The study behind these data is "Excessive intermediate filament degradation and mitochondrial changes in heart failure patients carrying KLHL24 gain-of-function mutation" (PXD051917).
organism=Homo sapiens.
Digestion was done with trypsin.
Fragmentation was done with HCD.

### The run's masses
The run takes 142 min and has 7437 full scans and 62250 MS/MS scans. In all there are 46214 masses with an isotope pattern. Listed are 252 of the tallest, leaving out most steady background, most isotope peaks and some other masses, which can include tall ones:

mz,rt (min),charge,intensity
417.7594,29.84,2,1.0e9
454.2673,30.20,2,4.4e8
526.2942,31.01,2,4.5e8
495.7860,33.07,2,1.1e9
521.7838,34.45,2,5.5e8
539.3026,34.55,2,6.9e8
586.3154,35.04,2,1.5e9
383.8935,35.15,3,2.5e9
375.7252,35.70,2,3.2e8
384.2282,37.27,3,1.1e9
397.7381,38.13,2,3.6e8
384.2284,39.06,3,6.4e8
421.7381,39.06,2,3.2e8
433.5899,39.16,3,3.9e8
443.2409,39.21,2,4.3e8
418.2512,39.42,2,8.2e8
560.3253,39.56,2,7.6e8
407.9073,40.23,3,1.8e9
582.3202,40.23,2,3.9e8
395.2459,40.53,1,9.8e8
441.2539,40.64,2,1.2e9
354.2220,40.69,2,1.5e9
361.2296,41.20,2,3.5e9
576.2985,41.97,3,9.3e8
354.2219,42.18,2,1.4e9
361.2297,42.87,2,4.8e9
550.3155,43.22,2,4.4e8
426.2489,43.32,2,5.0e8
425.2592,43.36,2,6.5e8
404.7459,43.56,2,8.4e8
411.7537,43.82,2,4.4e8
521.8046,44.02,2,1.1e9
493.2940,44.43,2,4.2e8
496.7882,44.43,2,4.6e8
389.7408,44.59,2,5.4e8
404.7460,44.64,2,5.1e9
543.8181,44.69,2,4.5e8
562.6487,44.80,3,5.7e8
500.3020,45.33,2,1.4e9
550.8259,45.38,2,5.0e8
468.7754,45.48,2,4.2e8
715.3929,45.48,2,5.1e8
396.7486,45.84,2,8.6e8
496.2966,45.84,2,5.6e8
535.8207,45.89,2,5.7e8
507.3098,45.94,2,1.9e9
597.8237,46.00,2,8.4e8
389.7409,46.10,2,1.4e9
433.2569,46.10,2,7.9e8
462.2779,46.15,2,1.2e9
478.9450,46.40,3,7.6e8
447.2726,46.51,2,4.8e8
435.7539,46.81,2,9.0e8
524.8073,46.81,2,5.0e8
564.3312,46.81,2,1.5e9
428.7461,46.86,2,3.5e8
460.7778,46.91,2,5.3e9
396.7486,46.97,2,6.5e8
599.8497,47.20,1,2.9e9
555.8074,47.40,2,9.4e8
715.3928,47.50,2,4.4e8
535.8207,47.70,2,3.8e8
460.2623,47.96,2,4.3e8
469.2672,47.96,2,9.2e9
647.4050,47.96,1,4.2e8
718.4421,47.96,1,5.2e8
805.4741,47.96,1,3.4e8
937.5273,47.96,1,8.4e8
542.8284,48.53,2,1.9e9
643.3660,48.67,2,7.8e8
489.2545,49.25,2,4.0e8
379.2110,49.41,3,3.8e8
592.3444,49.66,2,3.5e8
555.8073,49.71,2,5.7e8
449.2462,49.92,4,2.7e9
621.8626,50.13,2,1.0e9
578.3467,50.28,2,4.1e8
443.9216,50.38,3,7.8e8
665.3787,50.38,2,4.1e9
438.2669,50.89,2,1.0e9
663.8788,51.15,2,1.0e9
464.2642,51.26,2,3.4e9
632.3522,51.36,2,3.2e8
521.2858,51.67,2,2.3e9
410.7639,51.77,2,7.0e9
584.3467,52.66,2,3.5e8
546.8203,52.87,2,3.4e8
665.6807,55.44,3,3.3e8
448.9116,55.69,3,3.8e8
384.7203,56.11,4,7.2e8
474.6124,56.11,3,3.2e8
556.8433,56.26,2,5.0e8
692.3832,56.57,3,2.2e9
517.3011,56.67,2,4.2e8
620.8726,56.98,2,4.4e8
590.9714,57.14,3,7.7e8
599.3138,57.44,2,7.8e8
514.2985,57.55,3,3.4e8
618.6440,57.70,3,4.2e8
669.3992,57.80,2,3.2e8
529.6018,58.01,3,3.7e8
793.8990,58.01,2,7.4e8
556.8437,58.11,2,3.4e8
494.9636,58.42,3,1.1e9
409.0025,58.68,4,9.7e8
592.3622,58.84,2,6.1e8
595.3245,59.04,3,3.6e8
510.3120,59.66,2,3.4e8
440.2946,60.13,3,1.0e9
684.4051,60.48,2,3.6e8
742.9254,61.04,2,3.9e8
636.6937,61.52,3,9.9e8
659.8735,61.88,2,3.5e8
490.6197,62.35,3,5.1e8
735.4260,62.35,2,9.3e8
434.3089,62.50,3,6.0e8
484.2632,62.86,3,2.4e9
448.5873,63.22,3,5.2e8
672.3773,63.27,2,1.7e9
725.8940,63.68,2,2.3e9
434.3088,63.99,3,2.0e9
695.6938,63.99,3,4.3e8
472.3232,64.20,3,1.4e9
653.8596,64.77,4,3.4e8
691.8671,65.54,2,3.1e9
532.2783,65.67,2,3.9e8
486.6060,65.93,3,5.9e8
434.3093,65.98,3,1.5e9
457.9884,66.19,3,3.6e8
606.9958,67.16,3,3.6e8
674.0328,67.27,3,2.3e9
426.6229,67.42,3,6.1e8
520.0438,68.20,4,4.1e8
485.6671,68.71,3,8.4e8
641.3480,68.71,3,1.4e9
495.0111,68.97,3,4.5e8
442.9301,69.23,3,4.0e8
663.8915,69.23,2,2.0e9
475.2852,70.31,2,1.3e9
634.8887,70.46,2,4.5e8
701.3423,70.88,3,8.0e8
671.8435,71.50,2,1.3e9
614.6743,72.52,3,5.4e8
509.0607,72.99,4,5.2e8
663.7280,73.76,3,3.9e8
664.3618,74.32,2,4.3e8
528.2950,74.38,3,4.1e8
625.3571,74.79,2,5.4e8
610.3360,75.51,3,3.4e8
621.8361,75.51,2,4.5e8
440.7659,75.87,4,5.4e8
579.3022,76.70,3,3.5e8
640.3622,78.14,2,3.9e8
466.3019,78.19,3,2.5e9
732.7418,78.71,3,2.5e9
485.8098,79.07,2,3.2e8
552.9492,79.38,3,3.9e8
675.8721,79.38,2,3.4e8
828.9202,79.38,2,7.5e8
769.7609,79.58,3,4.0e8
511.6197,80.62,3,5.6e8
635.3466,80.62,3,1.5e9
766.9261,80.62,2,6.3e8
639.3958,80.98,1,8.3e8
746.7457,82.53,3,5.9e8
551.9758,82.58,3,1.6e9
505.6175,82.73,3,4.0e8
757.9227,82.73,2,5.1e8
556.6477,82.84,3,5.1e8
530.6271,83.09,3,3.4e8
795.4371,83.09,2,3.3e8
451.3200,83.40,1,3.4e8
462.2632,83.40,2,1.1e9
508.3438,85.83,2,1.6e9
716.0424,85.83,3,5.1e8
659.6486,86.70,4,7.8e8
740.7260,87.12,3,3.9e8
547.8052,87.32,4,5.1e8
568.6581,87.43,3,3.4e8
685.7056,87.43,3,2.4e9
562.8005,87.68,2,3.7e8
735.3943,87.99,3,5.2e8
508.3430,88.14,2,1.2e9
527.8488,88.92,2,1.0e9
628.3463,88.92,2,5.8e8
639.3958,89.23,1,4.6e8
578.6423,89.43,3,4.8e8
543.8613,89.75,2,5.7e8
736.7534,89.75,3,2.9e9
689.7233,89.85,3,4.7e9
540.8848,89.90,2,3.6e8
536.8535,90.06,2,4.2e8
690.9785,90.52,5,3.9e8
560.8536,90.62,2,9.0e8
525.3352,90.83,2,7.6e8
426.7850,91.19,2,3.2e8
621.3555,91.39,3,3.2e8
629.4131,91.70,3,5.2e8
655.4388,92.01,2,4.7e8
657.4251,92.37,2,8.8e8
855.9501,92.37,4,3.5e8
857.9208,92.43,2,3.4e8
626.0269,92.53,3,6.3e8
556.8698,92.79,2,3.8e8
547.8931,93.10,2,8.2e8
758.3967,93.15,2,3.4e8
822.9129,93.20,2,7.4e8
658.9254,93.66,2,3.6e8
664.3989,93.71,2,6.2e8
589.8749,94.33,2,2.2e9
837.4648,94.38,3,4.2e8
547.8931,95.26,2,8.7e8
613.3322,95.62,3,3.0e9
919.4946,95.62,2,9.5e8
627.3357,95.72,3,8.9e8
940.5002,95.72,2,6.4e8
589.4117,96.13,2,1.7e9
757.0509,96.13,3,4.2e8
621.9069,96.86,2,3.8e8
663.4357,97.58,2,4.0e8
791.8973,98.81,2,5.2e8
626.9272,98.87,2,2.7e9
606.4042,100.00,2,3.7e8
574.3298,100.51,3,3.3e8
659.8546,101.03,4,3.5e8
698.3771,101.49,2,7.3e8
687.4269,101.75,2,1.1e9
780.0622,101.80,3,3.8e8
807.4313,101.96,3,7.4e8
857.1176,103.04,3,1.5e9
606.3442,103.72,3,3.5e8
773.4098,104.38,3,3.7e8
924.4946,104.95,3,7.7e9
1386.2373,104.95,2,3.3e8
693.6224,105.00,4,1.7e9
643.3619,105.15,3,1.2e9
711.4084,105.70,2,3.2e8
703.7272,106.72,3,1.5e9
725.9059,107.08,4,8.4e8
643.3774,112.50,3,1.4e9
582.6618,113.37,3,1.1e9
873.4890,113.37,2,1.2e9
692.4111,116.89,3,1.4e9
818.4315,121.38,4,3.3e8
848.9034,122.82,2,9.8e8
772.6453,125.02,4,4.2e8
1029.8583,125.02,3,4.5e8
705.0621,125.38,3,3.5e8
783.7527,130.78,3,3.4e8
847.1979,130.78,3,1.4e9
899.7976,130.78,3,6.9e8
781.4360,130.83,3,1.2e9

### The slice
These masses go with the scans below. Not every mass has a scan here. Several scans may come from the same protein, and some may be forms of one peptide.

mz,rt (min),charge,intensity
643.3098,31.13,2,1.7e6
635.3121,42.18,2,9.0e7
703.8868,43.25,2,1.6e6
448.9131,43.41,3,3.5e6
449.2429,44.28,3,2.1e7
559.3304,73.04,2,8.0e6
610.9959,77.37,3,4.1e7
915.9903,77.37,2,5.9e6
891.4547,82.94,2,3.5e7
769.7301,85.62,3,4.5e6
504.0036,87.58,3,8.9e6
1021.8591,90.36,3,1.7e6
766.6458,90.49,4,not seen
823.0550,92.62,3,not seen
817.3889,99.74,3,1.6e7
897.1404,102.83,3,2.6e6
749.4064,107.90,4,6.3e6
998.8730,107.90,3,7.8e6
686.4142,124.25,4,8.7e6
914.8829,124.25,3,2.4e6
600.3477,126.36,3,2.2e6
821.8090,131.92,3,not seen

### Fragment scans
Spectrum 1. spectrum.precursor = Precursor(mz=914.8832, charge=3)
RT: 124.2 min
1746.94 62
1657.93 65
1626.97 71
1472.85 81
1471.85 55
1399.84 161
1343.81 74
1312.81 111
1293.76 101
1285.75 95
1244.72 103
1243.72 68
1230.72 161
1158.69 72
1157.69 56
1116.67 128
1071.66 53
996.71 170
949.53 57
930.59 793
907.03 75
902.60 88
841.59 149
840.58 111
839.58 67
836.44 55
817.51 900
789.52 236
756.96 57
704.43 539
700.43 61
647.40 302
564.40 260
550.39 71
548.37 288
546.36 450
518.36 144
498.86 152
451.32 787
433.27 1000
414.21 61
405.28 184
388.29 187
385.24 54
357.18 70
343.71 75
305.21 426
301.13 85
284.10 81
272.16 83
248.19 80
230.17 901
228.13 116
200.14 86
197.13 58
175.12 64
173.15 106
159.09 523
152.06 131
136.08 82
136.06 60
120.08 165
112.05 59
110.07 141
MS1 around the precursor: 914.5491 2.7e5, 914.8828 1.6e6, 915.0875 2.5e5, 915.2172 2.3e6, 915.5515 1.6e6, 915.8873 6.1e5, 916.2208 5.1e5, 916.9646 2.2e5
Explained peaks: 451.32 [y1 +K(tmtpro)], 564.40 [y2 +L], 996.71 [y3 +K(tmtpro)], 498.86 [y3 2+], 1312.81 [y6 +SND], 1399.84 [y7 +S], 700.43 [y7 2+], 756.96 [y8 2+ +L], 1626.97 [y9 +N], 907.03 [y10 2+ +W], 433.27 [b1 +(tmtpro)-Q], 546.36 [b2 +I], 647.40 [b3 +T], 704.43 [b4 +G], 817.51 [b5 +L], 930.59 [b6 +L], 1116.67 [b7 +W], 1230.72 [b8 +N], 1343.81 [b9 +L], 1746.94 [b13], 405.28 [a1], 518.36 [a2], 789.52 [a5], 902.60 [a6], 200.14 [NL-CO internal], 228.13 [NL internal], 272.16 [ITG internal], 301.13 [WN internal], 385.24 [ITGL internal], 414.21 [LWN internal], 159.09 [immonium W], 305.21 [intact tag]
Candidates, best first:
1. (tmtpro)-QITGLLWNLSSNDK(tmtpro)LK(tmtpro) (confident)

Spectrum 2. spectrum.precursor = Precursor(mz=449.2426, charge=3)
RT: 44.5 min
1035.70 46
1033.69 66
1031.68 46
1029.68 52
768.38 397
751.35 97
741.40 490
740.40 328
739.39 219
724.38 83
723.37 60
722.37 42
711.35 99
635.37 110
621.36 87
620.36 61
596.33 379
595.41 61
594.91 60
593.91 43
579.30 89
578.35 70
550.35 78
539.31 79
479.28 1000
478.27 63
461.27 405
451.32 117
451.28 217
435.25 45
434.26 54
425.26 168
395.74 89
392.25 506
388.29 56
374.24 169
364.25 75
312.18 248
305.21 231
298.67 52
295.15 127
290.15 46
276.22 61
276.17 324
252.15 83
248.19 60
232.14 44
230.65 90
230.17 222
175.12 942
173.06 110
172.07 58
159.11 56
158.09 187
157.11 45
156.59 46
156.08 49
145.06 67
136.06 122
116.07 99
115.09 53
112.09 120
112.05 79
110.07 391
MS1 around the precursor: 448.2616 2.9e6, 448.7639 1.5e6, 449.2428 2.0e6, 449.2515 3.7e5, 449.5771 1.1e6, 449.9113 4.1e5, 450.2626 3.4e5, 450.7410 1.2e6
Explained peaks: 175.12 [y1 +R], 312.18 [y2 +H], 156.59 [y2 2+], 425.26 [y3 +L], 539.31 [y4 +N], 596.33 [y5 +G], 298.67 [y5 2+], 711.35 [y6 +N(deam)], 768.38 [y7 +G], 392.25 [b1 +(tmtpro)-S], 479.28 [b2 +S], 578.35 [b3 +V], 635.37 [b4 +G], 157.11 [y1-H2O], 158.09 [y1-NH3], 295.15 [y2-NH3], 579.30 [y5-NH3], 290.15 [y5-NH3 2+], 751.35 [y7-NH3], 461.27 [b2-H2O], 364.25 [a1], 451.28 [a2], 550.35 [a3], 145.06 [GN(deam)-CO internal], 172.07 [GN internal], 173.06 [GN(deam) internal], 110.07 [immonium H], 112.09 [immonium R-NH3], 305.21 [intact tag]
Candidates, best first:
1. (tmtpro)-SSVGN(deam)GNLHR (confident)

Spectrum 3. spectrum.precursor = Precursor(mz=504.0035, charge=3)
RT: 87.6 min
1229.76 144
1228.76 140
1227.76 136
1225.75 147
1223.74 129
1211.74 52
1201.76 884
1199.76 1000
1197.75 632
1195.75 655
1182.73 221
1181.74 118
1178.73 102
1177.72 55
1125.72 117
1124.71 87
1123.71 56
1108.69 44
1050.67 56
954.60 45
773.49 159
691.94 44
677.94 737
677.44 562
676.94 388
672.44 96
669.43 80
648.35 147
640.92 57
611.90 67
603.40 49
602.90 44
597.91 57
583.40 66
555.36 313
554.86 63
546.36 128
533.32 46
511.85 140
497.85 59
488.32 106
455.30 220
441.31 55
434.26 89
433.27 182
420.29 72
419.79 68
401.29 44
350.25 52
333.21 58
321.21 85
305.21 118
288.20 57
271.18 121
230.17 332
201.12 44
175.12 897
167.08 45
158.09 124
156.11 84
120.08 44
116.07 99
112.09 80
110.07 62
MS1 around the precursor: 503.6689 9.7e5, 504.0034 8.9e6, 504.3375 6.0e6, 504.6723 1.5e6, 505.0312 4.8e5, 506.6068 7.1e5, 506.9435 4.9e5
Explained peaks: 175.12 [y1 +R], 288.20 [y2 +L], 401.29 [y3 +L], 488.32 [y4 +S], 672.44 [y6 +AI], 773.49 [y7 +T], 419.79 [b2 2+ +(tmtpro)-K(tmtpro)T], 455.30 [b3 2+ +A], 511.85 [b4 2+ +I], 555.36 [b5 2+ +S], 611.90 [b6 2+ +L], 158.09 [y1-NH3], 271.18 [y2-NH3], 583.40 [y5-H2O], 546.36 [b5-H2O 2+], 602.90 [b6-H2O 2+], 112.09 [immonium R-NH3], 305.21 [intact tag], 420.29 [b2 2+ M+1], 603.40 [b6-H2O 2+ M+1]
Candidates, best first:
1. (tmtpro)-K(tmtpro)TAISLLR (confident)

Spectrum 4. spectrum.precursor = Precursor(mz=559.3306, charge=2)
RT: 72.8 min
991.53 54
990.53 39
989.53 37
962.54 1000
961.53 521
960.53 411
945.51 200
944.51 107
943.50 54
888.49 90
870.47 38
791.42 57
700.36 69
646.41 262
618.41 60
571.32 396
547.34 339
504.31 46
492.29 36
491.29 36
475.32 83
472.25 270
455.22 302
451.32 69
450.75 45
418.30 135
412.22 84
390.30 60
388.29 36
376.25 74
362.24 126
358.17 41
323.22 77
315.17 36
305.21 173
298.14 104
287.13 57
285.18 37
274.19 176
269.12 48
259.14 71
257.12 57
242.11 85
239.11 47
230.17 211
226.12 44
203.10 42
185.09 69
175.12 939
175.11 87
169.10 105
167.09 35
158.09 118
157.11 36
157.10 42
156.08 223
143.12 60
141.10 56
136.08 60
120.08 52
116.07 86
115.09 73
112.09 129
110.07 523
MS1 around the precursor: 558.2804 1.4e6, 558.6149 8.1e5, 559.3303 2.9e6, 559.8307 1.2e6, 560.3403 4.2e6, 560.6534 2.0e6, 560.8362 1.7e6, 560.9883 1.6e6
Explained peaks: 175.12 [y1 +R], 472.25 [y4 +PAE], 571.32 [y5 +V], 700.36 [y6 +E], 418.30 [b1 +(tmtpro)-L], 547.34 [b2 +E], 646.41 [b3 +V], 157.11 [y1-H2O], 158.09 [y1-NH3], 287.13 [y2-NH3], 358.17 [y3-NH3], 455.22 [y4-NH3], 390.30 [a1], 618.41 [a3], 298.14 [PAE internal], 112.09 [immonium R-NH3], 305.21 [intact tag]
Candidates, best first:
1. (tmtpro)-LEVPAER (fairly confident)

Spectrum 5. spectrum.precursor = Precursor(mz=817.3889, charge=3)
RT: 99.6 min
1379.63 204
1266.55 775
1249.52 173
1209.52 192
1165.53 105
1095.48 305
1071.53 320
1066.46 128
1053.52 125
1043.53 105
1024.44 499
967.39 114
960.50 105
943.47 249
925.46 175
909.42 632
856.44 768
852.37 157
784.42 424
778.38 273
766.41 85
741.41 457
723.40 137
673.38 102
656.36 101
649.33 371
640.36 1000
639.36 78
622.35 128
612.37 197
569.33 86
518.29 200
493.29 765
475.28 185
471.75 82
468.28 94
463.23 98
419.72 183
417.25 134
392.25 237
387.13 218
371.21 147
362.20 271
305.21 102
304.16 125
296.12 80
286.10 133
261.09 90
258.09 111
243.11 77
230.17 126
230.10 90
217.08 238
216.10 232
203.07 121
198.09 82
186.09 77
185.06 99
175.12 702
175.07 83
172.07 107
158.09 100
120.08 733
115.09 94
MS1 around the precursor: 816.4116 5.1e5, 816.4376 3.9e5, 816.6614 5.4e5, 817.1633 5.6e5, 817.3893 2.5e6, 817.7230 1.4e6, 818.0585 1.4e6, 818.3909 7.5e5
Explained peaks: 175.12 [y1 +R], 304.16 [y2 +E], 417.25 [y3 +L], 518.29 [y4 +T], 649.33 [y5 +M], 778.38 [y6 +E], 909.42 [y7 +M], 1024.44 [y8 +D], 1095.48 [y9 +A], 1209.52 [y10 +N], 1266.55 [y11 +G], 1379.63 [y12 +L], 392.25 [b1 +(tmtpro)-S], 493.29 [b2 +T], 640.36 [b3 +F], 741.41 [b4 +T], 856.44 [b5 +D], 943.47 [b6 +S], 1071.53 [b7 +Q], 158.09 [y1-NH3], 1249.52 [y11-NH3], 475.28 [b2-H2O], 622.35 [b3-H2O], 723.40 [b4-H2O], 925.46 [b6-H2O], 1053.52 [b7-H2O], 612.37 [a3], 1043.53 [a7], 172.07 [GN internal], 175.07 [DS-CO internal], 185.06 [DS-H2O internal], 186.09 [NA internal], 198.09 [SQ-H2O internal], 203.07 [DS internal], 216.10 [SQ internal], 217.08 [TD internal], 243.11 [GNA internal], 261.09 [ME internal], 120.08 [immonium F], 305.21 [intact tag]
Candidates, best first:
1. (tmtpro)-STFTDSQLGNADMEMTLER (confident)

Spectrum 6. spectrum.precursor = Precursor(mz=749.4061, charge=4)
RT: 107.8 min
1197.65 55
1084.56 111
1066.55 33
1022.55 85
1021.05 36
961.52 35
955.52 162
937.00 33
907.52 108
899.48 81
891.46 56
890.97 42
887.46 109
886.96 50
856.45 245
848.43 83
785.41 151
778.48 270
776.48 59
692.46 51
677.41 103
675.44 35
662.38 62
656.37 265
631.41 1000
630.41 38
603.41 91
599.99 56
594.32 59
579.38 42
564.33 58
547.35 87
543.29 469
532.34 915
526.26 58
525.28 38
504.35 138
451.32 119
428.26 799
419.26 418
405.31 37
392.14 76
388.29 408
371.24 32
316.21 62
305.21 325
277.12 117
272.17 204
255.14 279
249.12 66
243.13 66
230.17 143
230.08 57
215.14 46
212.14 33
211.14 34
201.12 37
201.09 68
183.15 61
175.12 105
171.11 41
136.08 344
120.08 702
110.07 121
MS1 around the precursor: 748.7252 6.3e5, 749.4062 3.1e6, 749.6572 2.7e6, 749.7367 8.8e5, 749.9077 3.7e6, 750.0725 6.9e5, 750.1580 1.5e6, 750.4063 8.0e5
Explained peaks: 175.12 [y1 +R], 272.17 [y2 +P], 371.24 [y3 +V], 428.26 [y4 +G], 543.29 [y5 +N(deam)], 656.37 [y6 +L], 785.41 [y7 +E], 856.45 [y8 +A], 955.52 [y9 +V], 1084.56 [y10 +E], 1197.65 [y11 +L], 419.26 [b1 +(tmtpro)-N], 532.34 [b2 +L], 631.41 [b3 +V], 778.48 [b4 +F], 907.52 [b5 +E], 1022.55 [b6 +D], 899.48 [b10 2+], 255.14 [y2-NH3], 526.26 [y5-NH3], 1066.55 [y10-H2O], 890.97 [b10-NH3 2+], 504.35 [a2], 603.41 [a3], 171.11 [VA internal], 201.09 [AE internal], 215.14 [LE-CO internal], 230.08 [DN internal], 243.13 [LE internal], 249.12 [FE-CO internal], 277.12 [FE internal], 392.14 [FED internal], 547.35 [NK(tmtpro) internal], 662.38 [DNK(tmtpro) internal], 675.44 [K(tmtpro)LE internal], 120.08 [immonium F], 305.21 [intact tag]
Candidates, best first:
1. (tmtpro)-NLVFEDNDNK(tmtpro)LEVAELN(deam)GVPR (confident)

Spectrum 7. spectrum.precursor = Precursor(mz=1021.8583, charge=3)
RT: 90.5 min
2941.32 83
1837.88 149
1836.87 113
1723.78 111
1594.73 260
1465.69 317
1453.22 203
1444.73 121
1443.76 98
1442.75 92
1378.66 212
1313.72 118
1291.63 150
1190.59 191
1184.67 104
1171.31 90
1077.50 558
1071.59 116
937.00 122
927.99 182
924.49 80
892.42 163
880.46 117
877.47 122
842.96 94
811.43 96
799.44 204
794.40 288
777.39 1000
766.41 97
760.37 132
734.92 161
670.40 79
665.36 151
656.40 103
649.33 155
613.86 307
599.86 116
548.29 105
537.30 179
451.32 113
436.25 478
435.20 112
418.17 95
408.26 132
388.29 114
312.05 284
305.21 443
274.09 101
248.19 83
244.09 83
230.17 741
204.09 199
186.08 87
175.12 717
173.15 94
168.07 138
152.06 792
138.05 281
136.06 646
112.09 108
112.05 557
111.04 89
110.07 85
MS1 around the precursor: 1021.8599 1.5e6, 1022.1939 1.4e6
Explained peaks: 175.12 [y1 +R], 435.20 [y3 +ME], 548.29 [y4 +L], 649.33 [y5 +T], 777.39 [y6 +Q], 892.42 [y7 +D], 1077.50 [y9 +GQ], 1190.59 [y10 +I], 1291.63 [y11 +T], 1378.66 [y12 +S], 1465.69 [y13 +S], 1594.73 [y14 +E], 1723.78 [y15 +E], 1836.87 [y16 +L], 436.25 [b1 +(tmtpro)-M], 537.30 [b2 +T], 665.36 [b3 +Q], 794.40 [b4 +E], 613.86 [b5 2+ +K(tmtpro)], 670.40 [b6 2+ +L], 734.92 [b7 2+ +E], 799.44 [b8 2+ +E], 842.96 [b9 2+ +S], 937.00 [b11 2+ +ST], 1444.73 [b20 2+], 418.17 [y3-NH3], 760.37 [y6-NH3], 877.47 [b10-H2O 2+], 927.99 [b11-H2O 2+], 408.26 [a1], 766.41 [a4], 244.09 [QD internal], 112.09 [immonium R-NH3], 305.21 [intact tag], 1837.88 [y16 M+1]
Candidates, best first:
1. (tmtpro)-MTQEK(tmtpro)LEESSTIGQDQTLMER at M+1 (confident)

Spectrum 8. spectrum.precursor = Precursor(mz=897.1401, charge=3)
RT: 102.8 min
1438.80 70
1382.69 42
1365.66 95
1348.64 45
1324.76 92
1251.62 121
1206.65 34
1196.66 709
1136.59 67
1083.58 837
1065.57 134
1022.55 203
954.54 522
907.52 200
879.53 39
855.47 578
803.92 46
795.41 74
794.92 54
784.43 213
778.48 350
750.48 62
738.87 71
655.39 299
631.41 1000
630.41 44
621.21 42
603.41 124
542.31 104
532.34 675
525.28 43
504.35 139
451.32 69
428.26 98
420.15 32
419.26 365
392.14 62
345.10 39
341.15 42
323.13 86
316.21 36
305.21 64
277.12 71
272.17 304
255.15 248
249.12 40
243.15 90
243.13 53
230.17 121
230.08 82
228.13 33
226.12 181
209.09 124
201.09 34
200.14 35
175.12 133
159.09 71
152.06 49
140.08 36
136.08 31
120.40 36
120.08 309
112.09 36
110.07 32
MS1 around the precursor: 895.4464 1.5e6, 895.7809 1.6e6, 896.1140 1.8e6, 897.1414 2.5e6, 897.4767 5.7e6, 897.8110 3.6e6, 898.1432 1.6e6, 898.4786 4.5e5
Relative to scan 6, this peptide measures about 305.20 Da lighter. Shared peaks include that scan's y1, y2 and y4.
Explained peaks: 175.12 [y1 +R], 272.17 [y2 +P], 428.26 [y4 +GV], 542.31 [y5 +N], 655.39 [y6 +L], 784.43 [y7 +E], 855.47 [y8 +A], 954.54 [y9 +V], 1083.58 [y10 +E], 1196.66 [y11 +L], 228.13 [b2 +NL], 803.92 [b11 2+], 255.15 [y2-NH3], 525.28 [y5-NH3], 1065.57 [y10-H2O], 738.87 [b10-NH3 2+], 794.92 [b11-H2O 2+], 795.41 [b11-NH3 2+], 200.14 [a2], 201.09 [AE internal], 230.08 [DN internal], 243.13 [LE internal], 249.12 [FE-CO internal], 277.12 [FE internal], 345.10 [DND internal], 392.14 [FED internal], 112.09 [immonium R-NH3], 120.08 [immonium F], 305.21 [intact tag]
Candidates, best first:
1. NLVFEDNDNK(tmtpro)LEVAELNGVPR (confident)

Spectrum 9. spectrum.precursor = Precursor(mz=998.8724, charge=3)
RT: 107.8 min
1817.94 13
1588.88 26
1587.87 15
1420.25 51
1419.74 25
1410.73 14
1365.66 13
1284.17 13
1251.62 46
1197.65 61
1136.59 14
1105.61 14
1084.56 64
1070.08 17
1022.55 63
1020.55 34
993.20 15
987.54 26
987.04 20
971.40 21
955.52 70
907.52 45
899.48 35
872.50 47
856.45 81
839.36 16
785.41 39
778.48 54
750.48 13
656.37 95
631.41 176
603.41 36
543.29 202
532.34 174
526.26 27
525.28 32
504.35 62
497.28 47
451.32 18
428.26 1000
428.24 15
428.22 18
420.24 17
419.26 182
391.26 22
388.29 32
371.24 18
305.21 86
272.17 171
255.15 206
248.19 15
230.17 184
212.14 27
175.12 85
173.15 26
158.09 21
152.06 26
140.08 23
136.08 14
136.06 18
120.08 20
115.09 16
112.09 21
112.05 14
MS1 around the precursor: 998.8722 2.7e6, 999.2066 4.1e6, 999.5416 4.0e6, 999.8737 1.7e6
The same neutral mass as scan 6, in a different charge state and at about the same time. The peaks in common include that scan's y4, y5, y6, y7, y8, y9, y10 and y11.
Explained peaks: 175.12 [y1 +R], 272.17 [y2 +P], 371.24 [y3 +V], 428.26 [y4 +G], 543.29 [y5 +N(deam)], 656.37 [y6 +L], 785.41 [y7 +E], 856.45 [y8 +A], 955.52 [y9 +V], 1084.56 [y10 +E], 1197.65 [y11 +L], 872.50 [y13 2+ +NK(tmtpro)], 987.04 [y15 2+ +ND], 419.26 [b1 +(tmtpro)-N], 532.34 [b2 +L], 631.41 [b3 +V], 778.48 [b4 +F], 907.52 [b5 +E], 1022.55 [b6 +D], 1136.59 [b7 +N], 1251.62 [b8 +D], 1365.66 [b9 +N], 899.48 [b10 2+ +K(tmtpro)], 1020.55 [b12 2+ +LE], 1070.08 [b13 2+ +V], 1105.61 [b14 2+ +A], 1284.17 [b17 2+ +ELN(deam)], 158.09 [y1-NH3], 255.15 [y2-NH3], 526.26 [y5-NH3], 391.26 [a1], 504.35 [a2], 603.41 [a3], 750.48 [a4], 993.20 [precursor-NH3 3+], 112.09 [immonium R-NH3], 120.08 [immonium F], 305.21 [intact tag], 987.54 [y15 2+ M+1]
Candidates, best first:
1. (tmtpro)-NLVFEDNDNK(tmtpro)LEVAELN(deam)GVPR (confident)

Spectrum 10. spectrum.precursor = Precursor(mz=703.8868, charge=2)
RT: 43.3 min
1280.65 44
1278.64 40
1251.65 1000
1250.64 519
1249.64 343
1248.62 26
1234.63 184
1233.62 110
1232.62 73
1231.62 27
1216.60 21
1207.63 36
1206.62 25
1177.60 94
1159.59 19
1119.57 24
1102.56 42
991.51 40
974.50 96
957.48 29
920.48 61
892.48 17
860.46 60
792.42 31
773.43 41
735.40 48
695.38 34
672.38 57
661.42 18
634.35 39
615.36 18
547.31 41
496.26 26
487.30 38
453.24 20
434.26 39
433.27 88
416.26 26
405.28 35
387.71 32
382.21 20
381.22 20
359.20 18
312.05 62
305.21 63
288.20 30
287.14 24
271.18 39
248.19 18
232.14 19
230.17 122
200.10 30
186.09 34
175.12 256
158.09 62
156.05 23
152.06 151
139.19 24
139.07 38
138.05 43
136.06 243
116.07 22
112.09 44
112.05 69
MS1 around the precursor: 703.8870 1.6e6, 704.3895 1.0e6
Explained peaks: 175.12 [y1 +R], 288.20 [y2 +I], 416.26 [y3 +Q], 487.30 [y4 +A], 615.36 [y5 +Q], 672.38 [y6 +G], 773.43 [y7 +T], 860.46 [y8 +S], 974.50 [y9 +N], 433.27 [b1 +(tmtpro)-Q], 547.31 [b2 +N], 634.35 [b3 +S], 735.40 [b4 +T], 792.42 [b5 +G], 920.48 [b6 +Q], 991.51 [b7 +A], 1119.57 [b8 +Q], 158.09 [y1-NH3], 271.18 [y2-NH3], 957.48 [y9-NH3], 405.28 [a1], 892.48 [a6], 695.38 [precursor-NH3 2+], 287.14 [TGQ internal], 112.09 [immonium R-NH3], 305.21 [intact tag]
Candidates, best first:
1. (tmtpro)-QNSTGQAQIR (confident)

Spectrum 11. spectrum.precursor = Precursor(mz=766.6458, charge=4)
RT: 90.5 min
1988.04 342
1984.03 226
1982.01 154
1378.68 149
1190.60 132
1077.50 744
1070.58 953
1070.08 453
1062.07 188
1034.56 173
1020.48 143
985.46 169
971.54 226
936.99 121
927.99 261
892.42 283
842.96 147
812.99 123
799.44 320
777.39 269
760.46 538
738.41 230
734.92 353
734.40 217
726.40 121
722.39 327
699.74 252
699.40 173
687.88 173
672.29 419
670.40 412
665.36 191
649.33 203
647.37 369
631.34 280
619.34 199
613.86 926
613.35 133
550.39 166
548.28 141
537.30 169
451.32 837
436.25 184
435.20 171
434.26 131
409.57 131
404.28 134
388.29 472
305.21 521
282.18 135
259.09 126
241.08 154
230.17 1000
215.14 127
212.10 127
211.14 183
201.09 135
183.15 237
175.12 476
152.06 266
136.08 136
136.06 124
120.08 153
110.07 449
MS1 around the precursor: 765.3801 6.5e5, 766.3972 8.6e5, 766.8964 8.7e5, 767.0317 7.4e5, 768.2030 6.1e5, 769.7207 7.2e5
Explained peaks: 175.12 [y1 +R], 435.20 [y3 +ME], 548.28 [y4 +L], 649.33 [y5 +T], 777.39 [y6 +Q], 892.42 [y7 +D], 1020.48 [y8 +Q], 1077.50 [y9 +G], 436.25 [b1 +(tmtpro)-M], 537.30 [b2 +T], 665.36 [b3 +Q], 613.86 [b5 2+ +EK(tmtpro)], 670.40 [b6 2+ +L], 734.92 [b7 2+ +E], 799.44 [b8 2+ +E], 842.96 [b9 2+ +S], 936.99 [b11 2+ +ST], 726.40 [b7-NH3 2+], 927.99 [b11-H2O 2+], 305.21 [intact tag]
Candidates, best first:
1. (tmtpro)-MTQEK(tmtpro)LEESSTIGQDQTLMER at M+1 (confident)

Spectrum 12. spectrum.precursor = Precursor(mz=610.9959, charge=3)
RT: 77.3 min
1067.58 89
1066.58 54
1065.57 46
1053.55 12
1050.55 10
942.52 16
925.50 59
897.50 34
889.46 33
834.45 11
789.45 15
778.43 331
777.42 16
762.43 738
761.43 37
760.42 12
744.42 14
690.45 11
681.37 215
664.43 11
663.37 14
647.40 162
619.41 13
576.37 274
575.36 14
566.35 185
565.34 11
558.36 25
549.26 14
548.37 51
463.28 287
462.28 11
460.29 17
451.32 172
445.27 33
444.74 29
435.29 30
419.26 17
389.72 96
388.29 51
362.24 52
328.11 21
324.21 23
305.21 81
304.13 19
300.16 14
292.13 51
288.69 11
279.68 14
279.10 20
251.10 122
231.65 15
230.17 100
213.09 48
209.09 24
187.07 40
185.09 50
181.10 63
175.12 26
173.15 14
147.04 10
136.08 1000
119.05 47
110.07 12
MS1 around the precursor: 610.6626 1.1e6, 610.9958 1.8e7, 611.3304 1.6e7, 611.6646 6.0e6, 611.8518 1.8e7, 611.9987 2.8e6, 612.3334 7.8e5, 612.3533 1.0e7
Explained peaks: 451.32 [y1 +K(tmtpro)], 566.35 [y2 +D], 681.37 [y3 +D], 778.43 [y4 +P], 389.72 [y4 2+], 362.24 [b1 +(tmtpro)-G], 463.28 [b2 +T], 576.37 [b3 +I], 647.40 [b4 +A], 762.43 [b5 +D], 925.50 [b6 +Y], 1053.55 [b7 +Q], 663.37 [y3-H2O], 760.42 [y4-H2O], 889.46 [y5-NH3], 444.74 [y5-H2O 2+], 445.27 [b2-H2O], 558.36 [b3-H2O], 744.42 [b5-H2O], 435.29 [a2], 548.37 [a3], 619.41 [a4], 897.50 [a6], 185.09 [PD-CO internal], 187.07 [AD internal], 213.09 [PD internal], 251.10 [DY-CO internal], 279.10 [DY internal], 292.13 [YQ internal], 300.16 [IAD internal], 328.11 [PDD internal], 136.08 [immonium Y], 305.21 [intact tag]
Candidates, best first:
1. (tmtpro)-GTIADYQPDDK(tmtpro) (confident)

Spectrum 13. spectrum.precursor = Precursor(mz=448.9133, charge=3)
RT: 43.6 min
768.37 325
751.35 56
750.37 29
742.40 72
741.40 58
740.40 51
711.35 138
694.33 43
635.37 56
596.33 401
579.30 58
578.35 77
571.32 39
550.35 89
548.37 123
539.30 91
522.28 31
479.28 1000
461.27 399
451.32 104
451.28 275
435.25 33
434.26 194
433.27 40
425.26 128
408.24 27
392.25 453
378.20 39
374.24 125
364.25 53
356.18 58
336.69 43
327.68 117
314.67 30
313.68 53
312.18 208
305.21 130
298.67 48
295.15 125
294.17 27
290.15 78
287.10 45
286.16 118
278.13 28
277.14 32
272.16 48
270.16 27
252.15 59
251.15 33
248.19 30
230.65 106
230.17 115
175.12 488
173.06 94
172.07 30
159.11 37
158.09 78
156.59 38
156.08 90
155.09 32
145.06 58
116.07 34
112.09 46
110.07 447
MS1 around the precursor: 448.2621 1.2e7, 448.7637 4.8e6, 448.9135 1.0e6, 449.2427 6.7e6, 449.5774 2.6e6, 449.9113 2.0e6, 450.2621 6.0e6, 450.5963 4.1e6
Compared with scan 2, this peptide measures about 0.99 Da lighter. Recurring here: that scan's b4, y1, y2, y2 2+, y3, y4, y5 and y5 2+.
Explained peaks: 175.12 [y1 +R], 312.18 [y2 +H], 156.59 [y2 2+], 425.26 [y3 +L], 539.30 [y4 +N], 270.16 [y4 2+], 596.33 [y5 +G], 298.67 [y5 2+], 392.25 [b1 +(tmtpro)-S], 479.28 [b2 +S], 578.35 [b3 +V], 635.37 [b4 +G], 158.09 [y1-NH3], 294.17 [y2-H2O], 295.15 [y2-NH3], 408.24 [y3-NH3], 522.28 [y4-NH3], 579.30 [y5-NH3], 290.15 [y5-NH3 2+], 750.37 [y7-NH3], 461.27 [b2-H2O], 364.25 [a1], 451.28 [a2], 550.35 [a3], 172.07 [GN internal], 251.15 [LH internal], 110.07 [immonium H], 112.09 [immonium R-NH3], 305.21 [intact tag]
Candidates, best first:
1. (tmtpro)-SSVGNGNLHR (confident)

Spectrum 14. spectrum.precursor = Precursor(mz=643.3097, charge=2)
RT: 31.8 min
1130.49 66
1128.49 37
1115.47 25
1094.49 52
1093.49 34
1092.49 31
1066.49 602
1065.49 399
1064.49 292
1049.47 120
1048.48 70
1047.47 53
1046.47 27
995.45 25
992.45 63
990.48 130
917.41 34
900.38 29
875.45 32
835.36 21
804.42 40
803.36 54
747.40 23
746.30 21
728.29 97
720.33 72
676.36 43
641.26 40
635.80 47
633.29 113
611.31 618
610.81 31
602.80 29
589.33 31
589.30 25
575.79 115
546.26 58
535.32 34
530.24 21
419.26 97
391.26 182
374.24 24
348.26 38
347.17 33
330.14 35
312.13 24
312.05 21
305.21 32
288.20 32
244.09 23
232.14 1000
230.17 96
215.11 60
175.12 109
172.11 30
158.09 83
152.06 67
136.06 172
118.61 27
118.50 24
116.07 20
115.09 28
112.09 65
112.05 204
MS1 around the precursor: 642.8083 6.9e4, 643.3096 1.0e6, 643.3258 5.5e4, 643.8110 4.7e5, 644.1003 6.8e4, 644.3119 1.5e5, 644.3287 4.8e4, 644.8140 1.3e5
Explained peaks: 175.12 [y1 +R], 232.14 [y2 +G], 347.17 [y3 +D], 546.26 [y6 +AGA], 633.29 [y7 +S], 720.33 [y8 +S], 419.26 [b1 +(tmtpro)-N], 158.09 [y1-NH3], 215.11 [y2-NH3], 330.14 [y3-NH3], 803.36 [y9-CH4SO], 589.33 [b3-CH4SO], 676.36 [b4-CH4SO], 747.40 [b5-CH4SO], 804.42 [b6-CH4SO], 875.45 [b7-CH4SO], 990.48 [b8-CH4SO], 1093.49 [b9-H2O], 391.26 [a1], 611.31 [precursor-CH4SO 2+], 244.09 [GAD internal], 112.09 [immonium R-NH3], 305.21 [intact tag]
Candidates, best first:
1. (tmtpro)-NM(ox)SSAGADGR (confident)

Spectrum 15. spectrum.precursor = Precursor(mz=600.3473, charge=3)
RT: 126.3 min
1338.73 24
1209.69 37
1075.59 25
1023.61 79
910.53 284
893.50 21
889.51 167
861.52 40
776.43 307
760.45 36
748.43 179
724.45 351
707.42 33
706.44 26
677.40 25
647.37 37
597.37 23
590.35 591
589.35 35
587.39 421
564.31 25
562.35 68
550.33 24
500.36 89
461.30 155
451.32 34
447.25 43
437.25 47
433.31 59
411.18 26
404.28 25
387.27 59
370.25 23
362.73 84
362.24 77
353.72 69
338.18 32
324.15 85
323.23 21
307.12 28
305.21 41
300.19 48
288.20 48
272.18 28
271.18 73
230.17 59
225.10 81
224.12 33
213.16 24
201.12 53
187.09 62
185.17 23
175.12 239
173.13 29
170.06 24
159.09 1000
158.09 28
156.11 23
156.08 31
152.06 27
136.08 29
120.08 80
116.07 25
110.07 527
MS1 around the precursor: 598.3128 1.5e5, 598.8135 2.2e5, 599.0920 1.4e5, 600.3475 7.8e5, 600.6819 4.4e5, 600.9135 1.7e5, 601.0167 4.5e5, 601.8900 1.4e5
Explained peaks: 175.12 [y1 +R], 288.20 [y2 +I], 387.27 [y3 +V], 500.36 [y4 +I], 587.39 [y5 +S], 724.45 [y6 +H], 362.73 [y6 2+], 910.53 [y7 +W], 1023.61 [y8 +L], 1209.69 [y9 +W], 1338.73 [y10 +E], 362.24 [b1 +(tmtpro)-G], 461.30 [b2 +V], 590.35 [b3 +E], 776.43 [b4 +W], 889.51 [b5 +L], 1075.59 [b6 +W], 158.09 [y1-NH3], 271.18 [y2-NH3], 370.25 [y3-NH3], 706.44 [y6-H2O], 707.42 [y6-NH3], 353.72 [y6-H2O 2+], 893.50 [y7-NH3], 447.25 [y7-NH3 2+], 433.31 [a2], 562.35 [a3], 748.43 [a4], 861.52 [a5], 173.13 [SI-CO internal], 185.17 [IV-CO internal], 201.12 [SI internal], 213.16 [IV internal], 225.10 [HS internal], 300.19 [SIV internal], 324.15 [WH internal], 338.18 [HSI internal], 411.18 [WHS internal], 437.25 [HSIV internal], 110.07 [immonium H], 159.09 [immonium W], 305.21 [intact tag]
Candidates, best first:
1. (tmtpro)-GVEWLWHSIVIR (confident)

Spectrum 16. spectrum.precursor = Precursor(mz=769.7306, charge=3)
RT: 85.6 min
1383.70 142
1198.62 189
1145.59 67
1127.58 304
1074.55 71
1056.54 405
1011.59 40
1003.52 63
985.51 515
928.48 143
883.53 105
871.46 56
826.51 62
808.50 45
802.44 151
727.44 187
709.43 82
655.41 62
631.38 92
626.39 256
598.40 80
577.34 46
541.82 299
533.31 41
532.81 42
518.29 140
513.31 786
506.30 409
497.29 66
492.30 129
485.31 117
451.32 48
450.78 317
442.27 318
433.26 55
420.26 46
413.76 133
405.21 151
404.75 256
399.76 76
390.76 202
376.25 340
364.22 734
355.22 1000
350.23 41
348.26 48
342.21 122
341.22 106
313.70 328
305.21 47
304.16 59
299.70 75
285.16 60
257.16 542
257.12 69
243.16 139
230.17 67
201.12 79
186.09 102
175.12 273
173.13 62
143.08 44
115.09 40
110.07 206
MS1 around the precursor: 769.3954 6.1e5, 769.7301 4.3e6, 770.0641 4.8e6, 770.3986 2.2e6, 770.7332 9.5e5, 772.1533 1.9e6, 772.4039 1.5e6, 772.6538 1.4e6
Explained peaks: 175.12 [y1 +R], 304.16 [y2 +E], 405.21 [y3 +T], 518.29 [y4 +L], 631.38 [y5 +L], 802.44 [y7 +GN], 376.25 [b1 +(tmtpro)-A], 513.31 [b2 +H], 257.16 [b2 2+], 626.39 [b3 +L], 313.70 [b3 2+], 727.44 [b4 +T], 364.22 [b4 2+], 826.51 [b5 +V], 413.76 [b5 2+], 883.53 [b6 +G], 442.27 [b6 2+], 1011.59 [b7 +Q], 506.30 [b7 2+], 541.82 [b8 2+ +A], 577.34 [b9 2+ +A], 871.46 [y8-H3PO4], 928.48 [y9-H3PO4], 985.51 [y10-H3PO4], 1056.54 [y11-H3PO4], 1127.58 [y12-H3PO4], 1198.62 [y13-H3PO4], 1383.70 [y15-H3PO4], 709.43 [b4-H2O], 355.22 [b4-H2O 2+], 808.50 [b5-H2O], 404.75 [b5-H2O 2+], 433.26 [b6-H2O 2+], 497.29 [b7-H2O 2+], 532.81 [b8-H2O 2+], 533.31 [b8-NH3 2+], 348.26 [a1], 485.31 [a2], 598.40 [a3], 115.09 [AA-CO internal], 143.08 [AA internal], 173.13 [TV-CO internal], 186.09 [GQ internal], 201.12 [TV internal], 257.12 [GQA internal], 285.16 [VGQ internal], 110.07 [immonium H], 305.21 [intact tag]
Candidates, best first:
1. (tmtpro)-AHLTVGQAAAGGS(ph)GNLLTER (confident)

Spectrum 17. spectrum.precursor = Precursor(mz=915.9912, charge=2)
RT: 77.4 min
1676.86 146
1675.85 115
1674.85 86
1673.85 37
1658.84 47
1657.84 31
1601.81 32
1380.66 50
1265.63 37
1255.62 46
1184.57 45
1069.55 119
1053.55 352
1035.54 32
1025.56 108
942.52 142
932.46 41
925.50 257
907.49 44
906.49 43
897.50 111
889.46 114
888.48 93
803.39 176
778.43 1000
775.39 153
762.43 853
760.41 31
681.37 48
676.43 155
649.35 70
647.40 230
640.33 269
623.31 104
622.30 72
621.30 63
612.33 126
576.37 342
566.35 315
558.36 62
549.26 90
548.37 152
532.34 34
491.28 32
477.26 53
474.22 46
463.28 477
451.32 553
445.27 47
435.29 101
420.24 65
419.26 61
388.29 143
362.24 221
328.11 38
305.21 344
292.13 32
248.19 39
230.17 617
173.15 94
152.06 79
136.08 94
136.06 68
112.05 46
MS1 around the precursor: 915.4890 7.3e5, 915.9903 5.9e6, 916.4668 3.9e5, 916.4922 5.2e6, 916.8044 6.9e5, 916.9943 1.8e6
The same neutral mass as scan 12, in a different charge state and at about the same time. The peaks in common include scan 12's b4, b5, b6, b7, y1, y2, y3 and y4.
Explained peaks: 451.32 [y1 +K(tmtpro)], 566.35 [y2 +D], 681.37 [y3 +D], 778.43 [y4 +P], 906.49 [y5 +Q], 1069.55 [y6 +Y], 1184.57 [y7 +D], 1255.62 [y8 +A], 362.24 [b1 +(tmtpro)-G], 463.28 [b2 +T], 576.37 [b3 +I], 647.40 [b4 +A], 762.43 [b5 +D], 925.50 [b6 +Y], 1053.55 [b7 +Q], 1265.63 [b9 +PD], 1380.66 [b10 +D], 760.41 [y4-H2O], 888.48 [y5-H2O], 889.46 [y5-NH3], 445.27 [b2-H2O], 558.36 [b3-H2O], 1035.54 [b7-H2O], 435.29 [a2], 548.37 [a3], 897.50 [a6], 1025.56 [a7], 292.13 [YQ internal], 328.11 [PDD internal], 136.08 [immonium Y], 305.21 [intact tag], 907.49 [y5 M+1]
Candidates, best first:
1. (tmtpro)-GTIADYQPDDK(tmtpro) (confident)

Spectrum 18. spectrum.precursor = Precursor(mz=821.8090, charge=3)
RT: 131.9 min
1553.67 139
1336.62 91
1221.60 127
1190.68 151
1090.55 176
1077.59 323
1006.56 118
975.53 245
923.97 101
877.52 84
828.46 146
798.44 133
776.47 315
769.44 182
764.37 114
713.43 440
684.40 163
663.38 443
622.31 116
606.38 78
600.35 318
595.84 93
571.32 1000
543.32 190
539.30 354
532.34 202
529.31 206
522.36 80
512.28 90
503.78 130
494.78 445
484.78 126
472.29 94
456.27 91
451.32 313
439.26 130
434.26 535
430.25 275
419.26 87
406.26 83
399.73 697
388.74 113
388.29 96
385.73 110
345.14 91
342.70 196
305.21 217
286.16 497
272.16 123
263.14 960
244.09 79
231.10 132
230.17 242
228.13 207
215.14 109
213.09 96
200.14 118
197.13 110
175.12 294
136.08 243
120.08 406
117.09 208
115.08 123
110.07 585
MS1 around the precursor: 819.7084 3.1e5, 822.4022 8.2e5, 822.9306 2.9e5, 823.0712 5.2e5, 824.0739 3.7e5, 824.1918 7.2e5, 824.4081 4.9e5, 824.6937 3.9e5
Explained peaks: 263.14 [y2 +PF], 419.26 [b1 +(tmtpro)-N], 532.34 [b2 +L], 663.38 [b3 +M], 776.47 [b4 +I], 877.52 [b5 +T], 1006.56 [b6 +E], 1077.59 [b7 +A], 1190.68 [b8 +L], 828.46 [y7-NH3], 345.14 [TEN internal], 120.08 [immonium F], 305.21 [intact tag]
Candidates, best first:
1. (tmtpro)-NLMITEALLTLTENIIIPF (confident)

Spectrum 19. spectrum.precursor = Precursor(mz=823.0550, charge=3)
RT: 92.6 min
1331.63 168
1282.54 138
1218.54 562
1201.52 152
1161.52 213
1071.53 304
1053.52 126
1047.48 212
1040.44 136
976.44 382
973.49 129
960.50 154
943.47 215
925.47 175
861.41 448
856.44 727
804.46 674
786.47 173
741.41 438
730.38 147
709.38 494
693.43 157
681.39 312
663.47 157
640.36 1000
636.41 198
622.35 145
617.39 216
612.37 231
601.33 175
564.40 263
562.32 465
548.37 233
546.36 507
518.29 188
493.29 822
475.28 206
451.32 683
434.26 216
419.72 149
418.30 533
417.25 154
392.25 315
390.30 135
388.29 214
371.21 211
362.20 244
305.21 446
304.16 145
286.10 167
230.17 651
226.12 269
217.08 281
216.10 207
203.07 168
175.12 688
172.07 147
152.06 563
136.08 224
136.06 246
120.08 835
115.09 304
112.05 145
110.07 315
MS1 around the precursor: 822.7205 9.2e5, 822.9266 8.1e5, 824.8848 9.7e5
Explained peaks: 175.12 [y1 +R], 304.16 [y2 +E], 417.25 [y3 +L], 518.29 [y4 +T], 1040.44 [y8], 1282.54 [y11 +GNA], 392.25 [b1 +(tmtpro)-S], 493.29 [b2 +T], 640.36 [b3 +F], 741.41 [b4 +T], 856.44 [b5 +D], 943.47 [b6 +S], 1071.53 [b7 +Q], 861.41 [y7-CH4SO], 976.44 [y8-CH4SO], 1047.48 [y9-CH4SO], 1161.52 [y10-CH4SO], 1218.54 [y11-CH4SO], 1331.63 [y12-CH4SO], 475.28 [b2-H2O], 622.35 [b3-H2O], 1053.52 [b7-H2O], 612.37 [a3], 120.08 [immonium F], 305.21 [intact tag]
Candidates, best first:
1. (tmtpro)-STFTDSQLGNADM(ox)EMTLER at M+1 (tentative)
2. (tmtpro)-STFTDSQLGNADMEM(ox)TLER at M+1 (tentative)

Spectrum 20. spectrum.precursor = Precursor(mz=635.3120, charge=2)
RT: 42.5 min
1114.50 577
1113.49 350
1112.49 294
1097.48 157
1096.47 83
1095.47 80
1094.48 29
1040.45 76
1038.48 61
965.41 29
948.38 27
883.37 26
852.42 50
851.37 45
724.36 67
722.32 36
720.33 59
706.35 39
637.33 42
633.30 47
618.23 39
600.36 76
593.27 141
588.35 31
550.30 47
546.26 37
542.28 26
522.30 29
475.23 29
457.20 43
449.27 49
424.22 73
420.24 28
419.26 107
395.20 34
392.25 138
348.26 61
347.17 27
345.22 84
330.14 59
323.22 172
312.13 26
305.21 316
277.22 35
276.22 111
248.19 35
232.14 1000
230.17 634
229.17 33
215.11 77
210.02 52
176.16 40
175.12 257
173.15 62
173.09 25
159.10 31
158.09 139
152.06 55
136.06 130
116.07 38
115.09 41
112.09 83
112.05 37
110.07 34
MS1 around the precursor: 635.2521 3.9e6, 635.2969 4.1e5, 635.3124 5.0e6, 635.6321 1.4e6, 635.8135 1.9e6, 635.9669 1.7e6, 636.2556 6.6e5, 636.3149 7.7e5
Against scan 14, the neutral mass is about 16.00 Da lighter. The peaks in common include that scan's b1, y1, y2, y3, y6, y7 and y8.
Explained peaks: 175.12 [y1 +R], 232.14 [y2 +G], 347.17 [y3 +D], 475.23 [y5 +GA], 546.26 [y6 +A], 633.30 [y7 +S], 720.33 [y8 +S], 851.37 [y9 +M], 419.26 [b1 +(tmtpro)-N], 550.30 [b2 +M], 637.33 [b3 +S], 724.36 [b4 +S], 852.42 [b6 +AG], 1038.48 [b8 +AD], 158.09 [y1-NH3], 215.11 [y2-NH3], 330.14 [y3-NH3], 706.35 [b4-H2O], 522.30 [a2], 112.09 [immonium R-NH3], 305.21 [intact tag]
Candidates, best first:
1. (tmtpro)-NMSSAGADGR (confident)

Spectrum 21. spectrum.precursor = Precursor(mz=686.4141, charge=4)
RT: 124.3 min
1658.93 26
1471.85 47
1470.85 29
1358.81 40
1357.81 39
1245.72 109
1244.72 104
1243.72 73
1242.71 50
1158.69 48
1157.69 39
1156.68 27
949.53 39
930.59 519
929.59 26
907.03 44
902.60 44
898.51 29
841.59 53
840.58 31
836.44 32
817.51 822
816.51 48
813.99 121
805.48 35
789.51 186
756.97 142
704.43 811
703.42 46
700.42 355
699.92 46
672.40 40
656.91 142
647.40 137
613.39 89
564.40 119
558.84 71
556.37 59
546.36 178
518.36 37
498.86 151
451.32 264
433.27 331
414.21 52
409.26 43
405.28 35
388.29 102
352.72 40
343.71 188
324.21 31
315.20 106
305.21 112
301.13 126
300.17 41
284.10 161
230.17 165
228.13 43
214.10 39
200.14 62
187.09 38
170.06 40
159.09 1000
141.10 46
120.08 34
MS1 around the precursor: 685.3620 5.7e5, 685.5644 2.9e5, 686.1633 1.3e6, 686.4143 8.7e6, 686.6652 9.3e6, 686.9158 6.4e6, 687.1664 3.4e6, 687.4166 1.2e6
The same neutral mass as scan 1, in a different charge state and at about the same time. The peaks in common include that scan's b5, b6, y1, y2, y3 2+, y7 2+, y8 2+ and y10 2+.
Explained peaks: 451.32 [y1 +K(tmtpro)], 564.40 [y2 +L], 498.86 [y3 2+ +K(tmtpro)], 556.37 [y4 2+ +D], 613.39 [y5 2+ +N], 656.91 [y6 2+ +S], 700.42 [y7 2+ +S], 756.97 [y8 2+ +L], 813.99 [y9 2+ +N], 907.03 [y10 2+ +W], 433.27 [b1 +(tmtpro)-Q], 546.36 [b2 +I], 647.40 [b3 +T], 704.43 [b4 +G], 817.51 [b5 +L], 930.59 [b6 +L], 805.48 [y9-NH3 2+], 898.51 [y10-NH3 2+], 405.28 [a1], 518.36 [a2], 789.51 [a5], 902.60 [a6], 200.14 [NL-CO internal], 228.13 [NL internal], 300.17 [LW internal], 301.13 [WN internal], 414.21 [LWN internal], 159.09 [immonium W], 305.21 [intact tag]
Candidates, best first:
1. (tmtpro)-QITGLLWNLSSNDK(tmtpro)LK(tmtpro) (confident)

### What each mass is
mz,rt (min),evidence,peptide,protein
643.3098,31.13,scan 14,(tmtpro)-NM(ox)SSAGADGR,PKP2
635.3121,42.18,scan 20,(tmtpro)-NMSSAGADGR,PKP2
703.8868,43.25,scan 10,(tmtpro)-QNSTGQAQIR,RASAL2 (or a close relative)
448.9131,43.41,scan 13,(tmtpro)-SSVGNGNLHR,PKP2
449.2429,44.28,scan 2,(tmtpro)-SSVGN(deam)GNLHR,PKP2
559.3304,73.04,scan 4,(tmtpro)-LEVPAER,RASAL2
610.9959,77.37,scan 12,(tmtpro)-GTIADYQPDDK(tmtpro),PKP2
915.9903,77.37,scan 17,(tmtpro)-GTIADYQPDDK(tmtpro),PKP2
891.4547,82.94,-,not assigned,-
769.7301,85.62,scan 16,(tmtpro)-AHLTVGQAAAGGS(ph)GNLLTER,PKP2
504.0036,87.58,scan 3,(tmtpro)-K(tmtpro)TAISLLR,PKP2
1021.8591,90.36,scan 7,(tmtpro)-MTQEK(tmtpro)LEESSTIGQDQTLMER at M+1,SRPK1
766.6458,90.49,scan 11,(tmtpro)-MTQEK(tmtpro)LEESSTIGQDQTLMER at M+1,SRPK1
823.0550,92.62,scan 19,(tmtpro)-STFTDSQLGNADM(ox)EMTLER at M+1 (site uncertain),PKP2
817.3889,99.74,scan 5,(tmtpro)-STFTDSQLGNADMEMTLER,PKP2
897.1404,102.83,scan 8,NLVFEDNDNK(tmtpro)LEVAELNGVPR,PKP2
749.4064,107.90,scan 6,(tmtpro)-NLVFEDNDNK(tmtpro)LEVAELN(deam)GVPR,PKP2
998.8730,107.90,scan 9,(tmtpro)-NLVFEDNDNK(tmtpro)LEVAELN(deam)GVPR,PKP2
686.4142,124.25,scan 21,(tmtpro)-QITGLLWNLSSNDK(tmtpro)LK(tmtpro),a variant or close relative of PKP2
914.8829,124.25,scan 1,(tmtpro)-QITGLLWNLSSNDK(tmtpro)LK(tmtpro),a variant or close relative of PKP2
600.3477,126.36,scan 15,(tmtpro)-GVEWLWHSIVIR,PKP2
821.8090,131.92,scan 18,(tmtpro)-NLMITEALLTLTENIIIPF,PKP2

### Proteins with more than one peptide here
- Scans 1, 2, 3, 5, 6, 8, 9, 12, 13, 14, 15, 16, 17, 18, 19, 20 and 21: 10 peptides of Plakophilin-2 (PKP2, Q99959) or of its close relatives.
- Scans 4 and 10: 2 peptides of Isoform 2 of Ras GTPase-activating protein nGAP (RASAL2, Q9UJF2-2). These scans cover residues 152-158 and 1003-1012 of its 1280 residues. 1 of the peptides could also come from a close relative.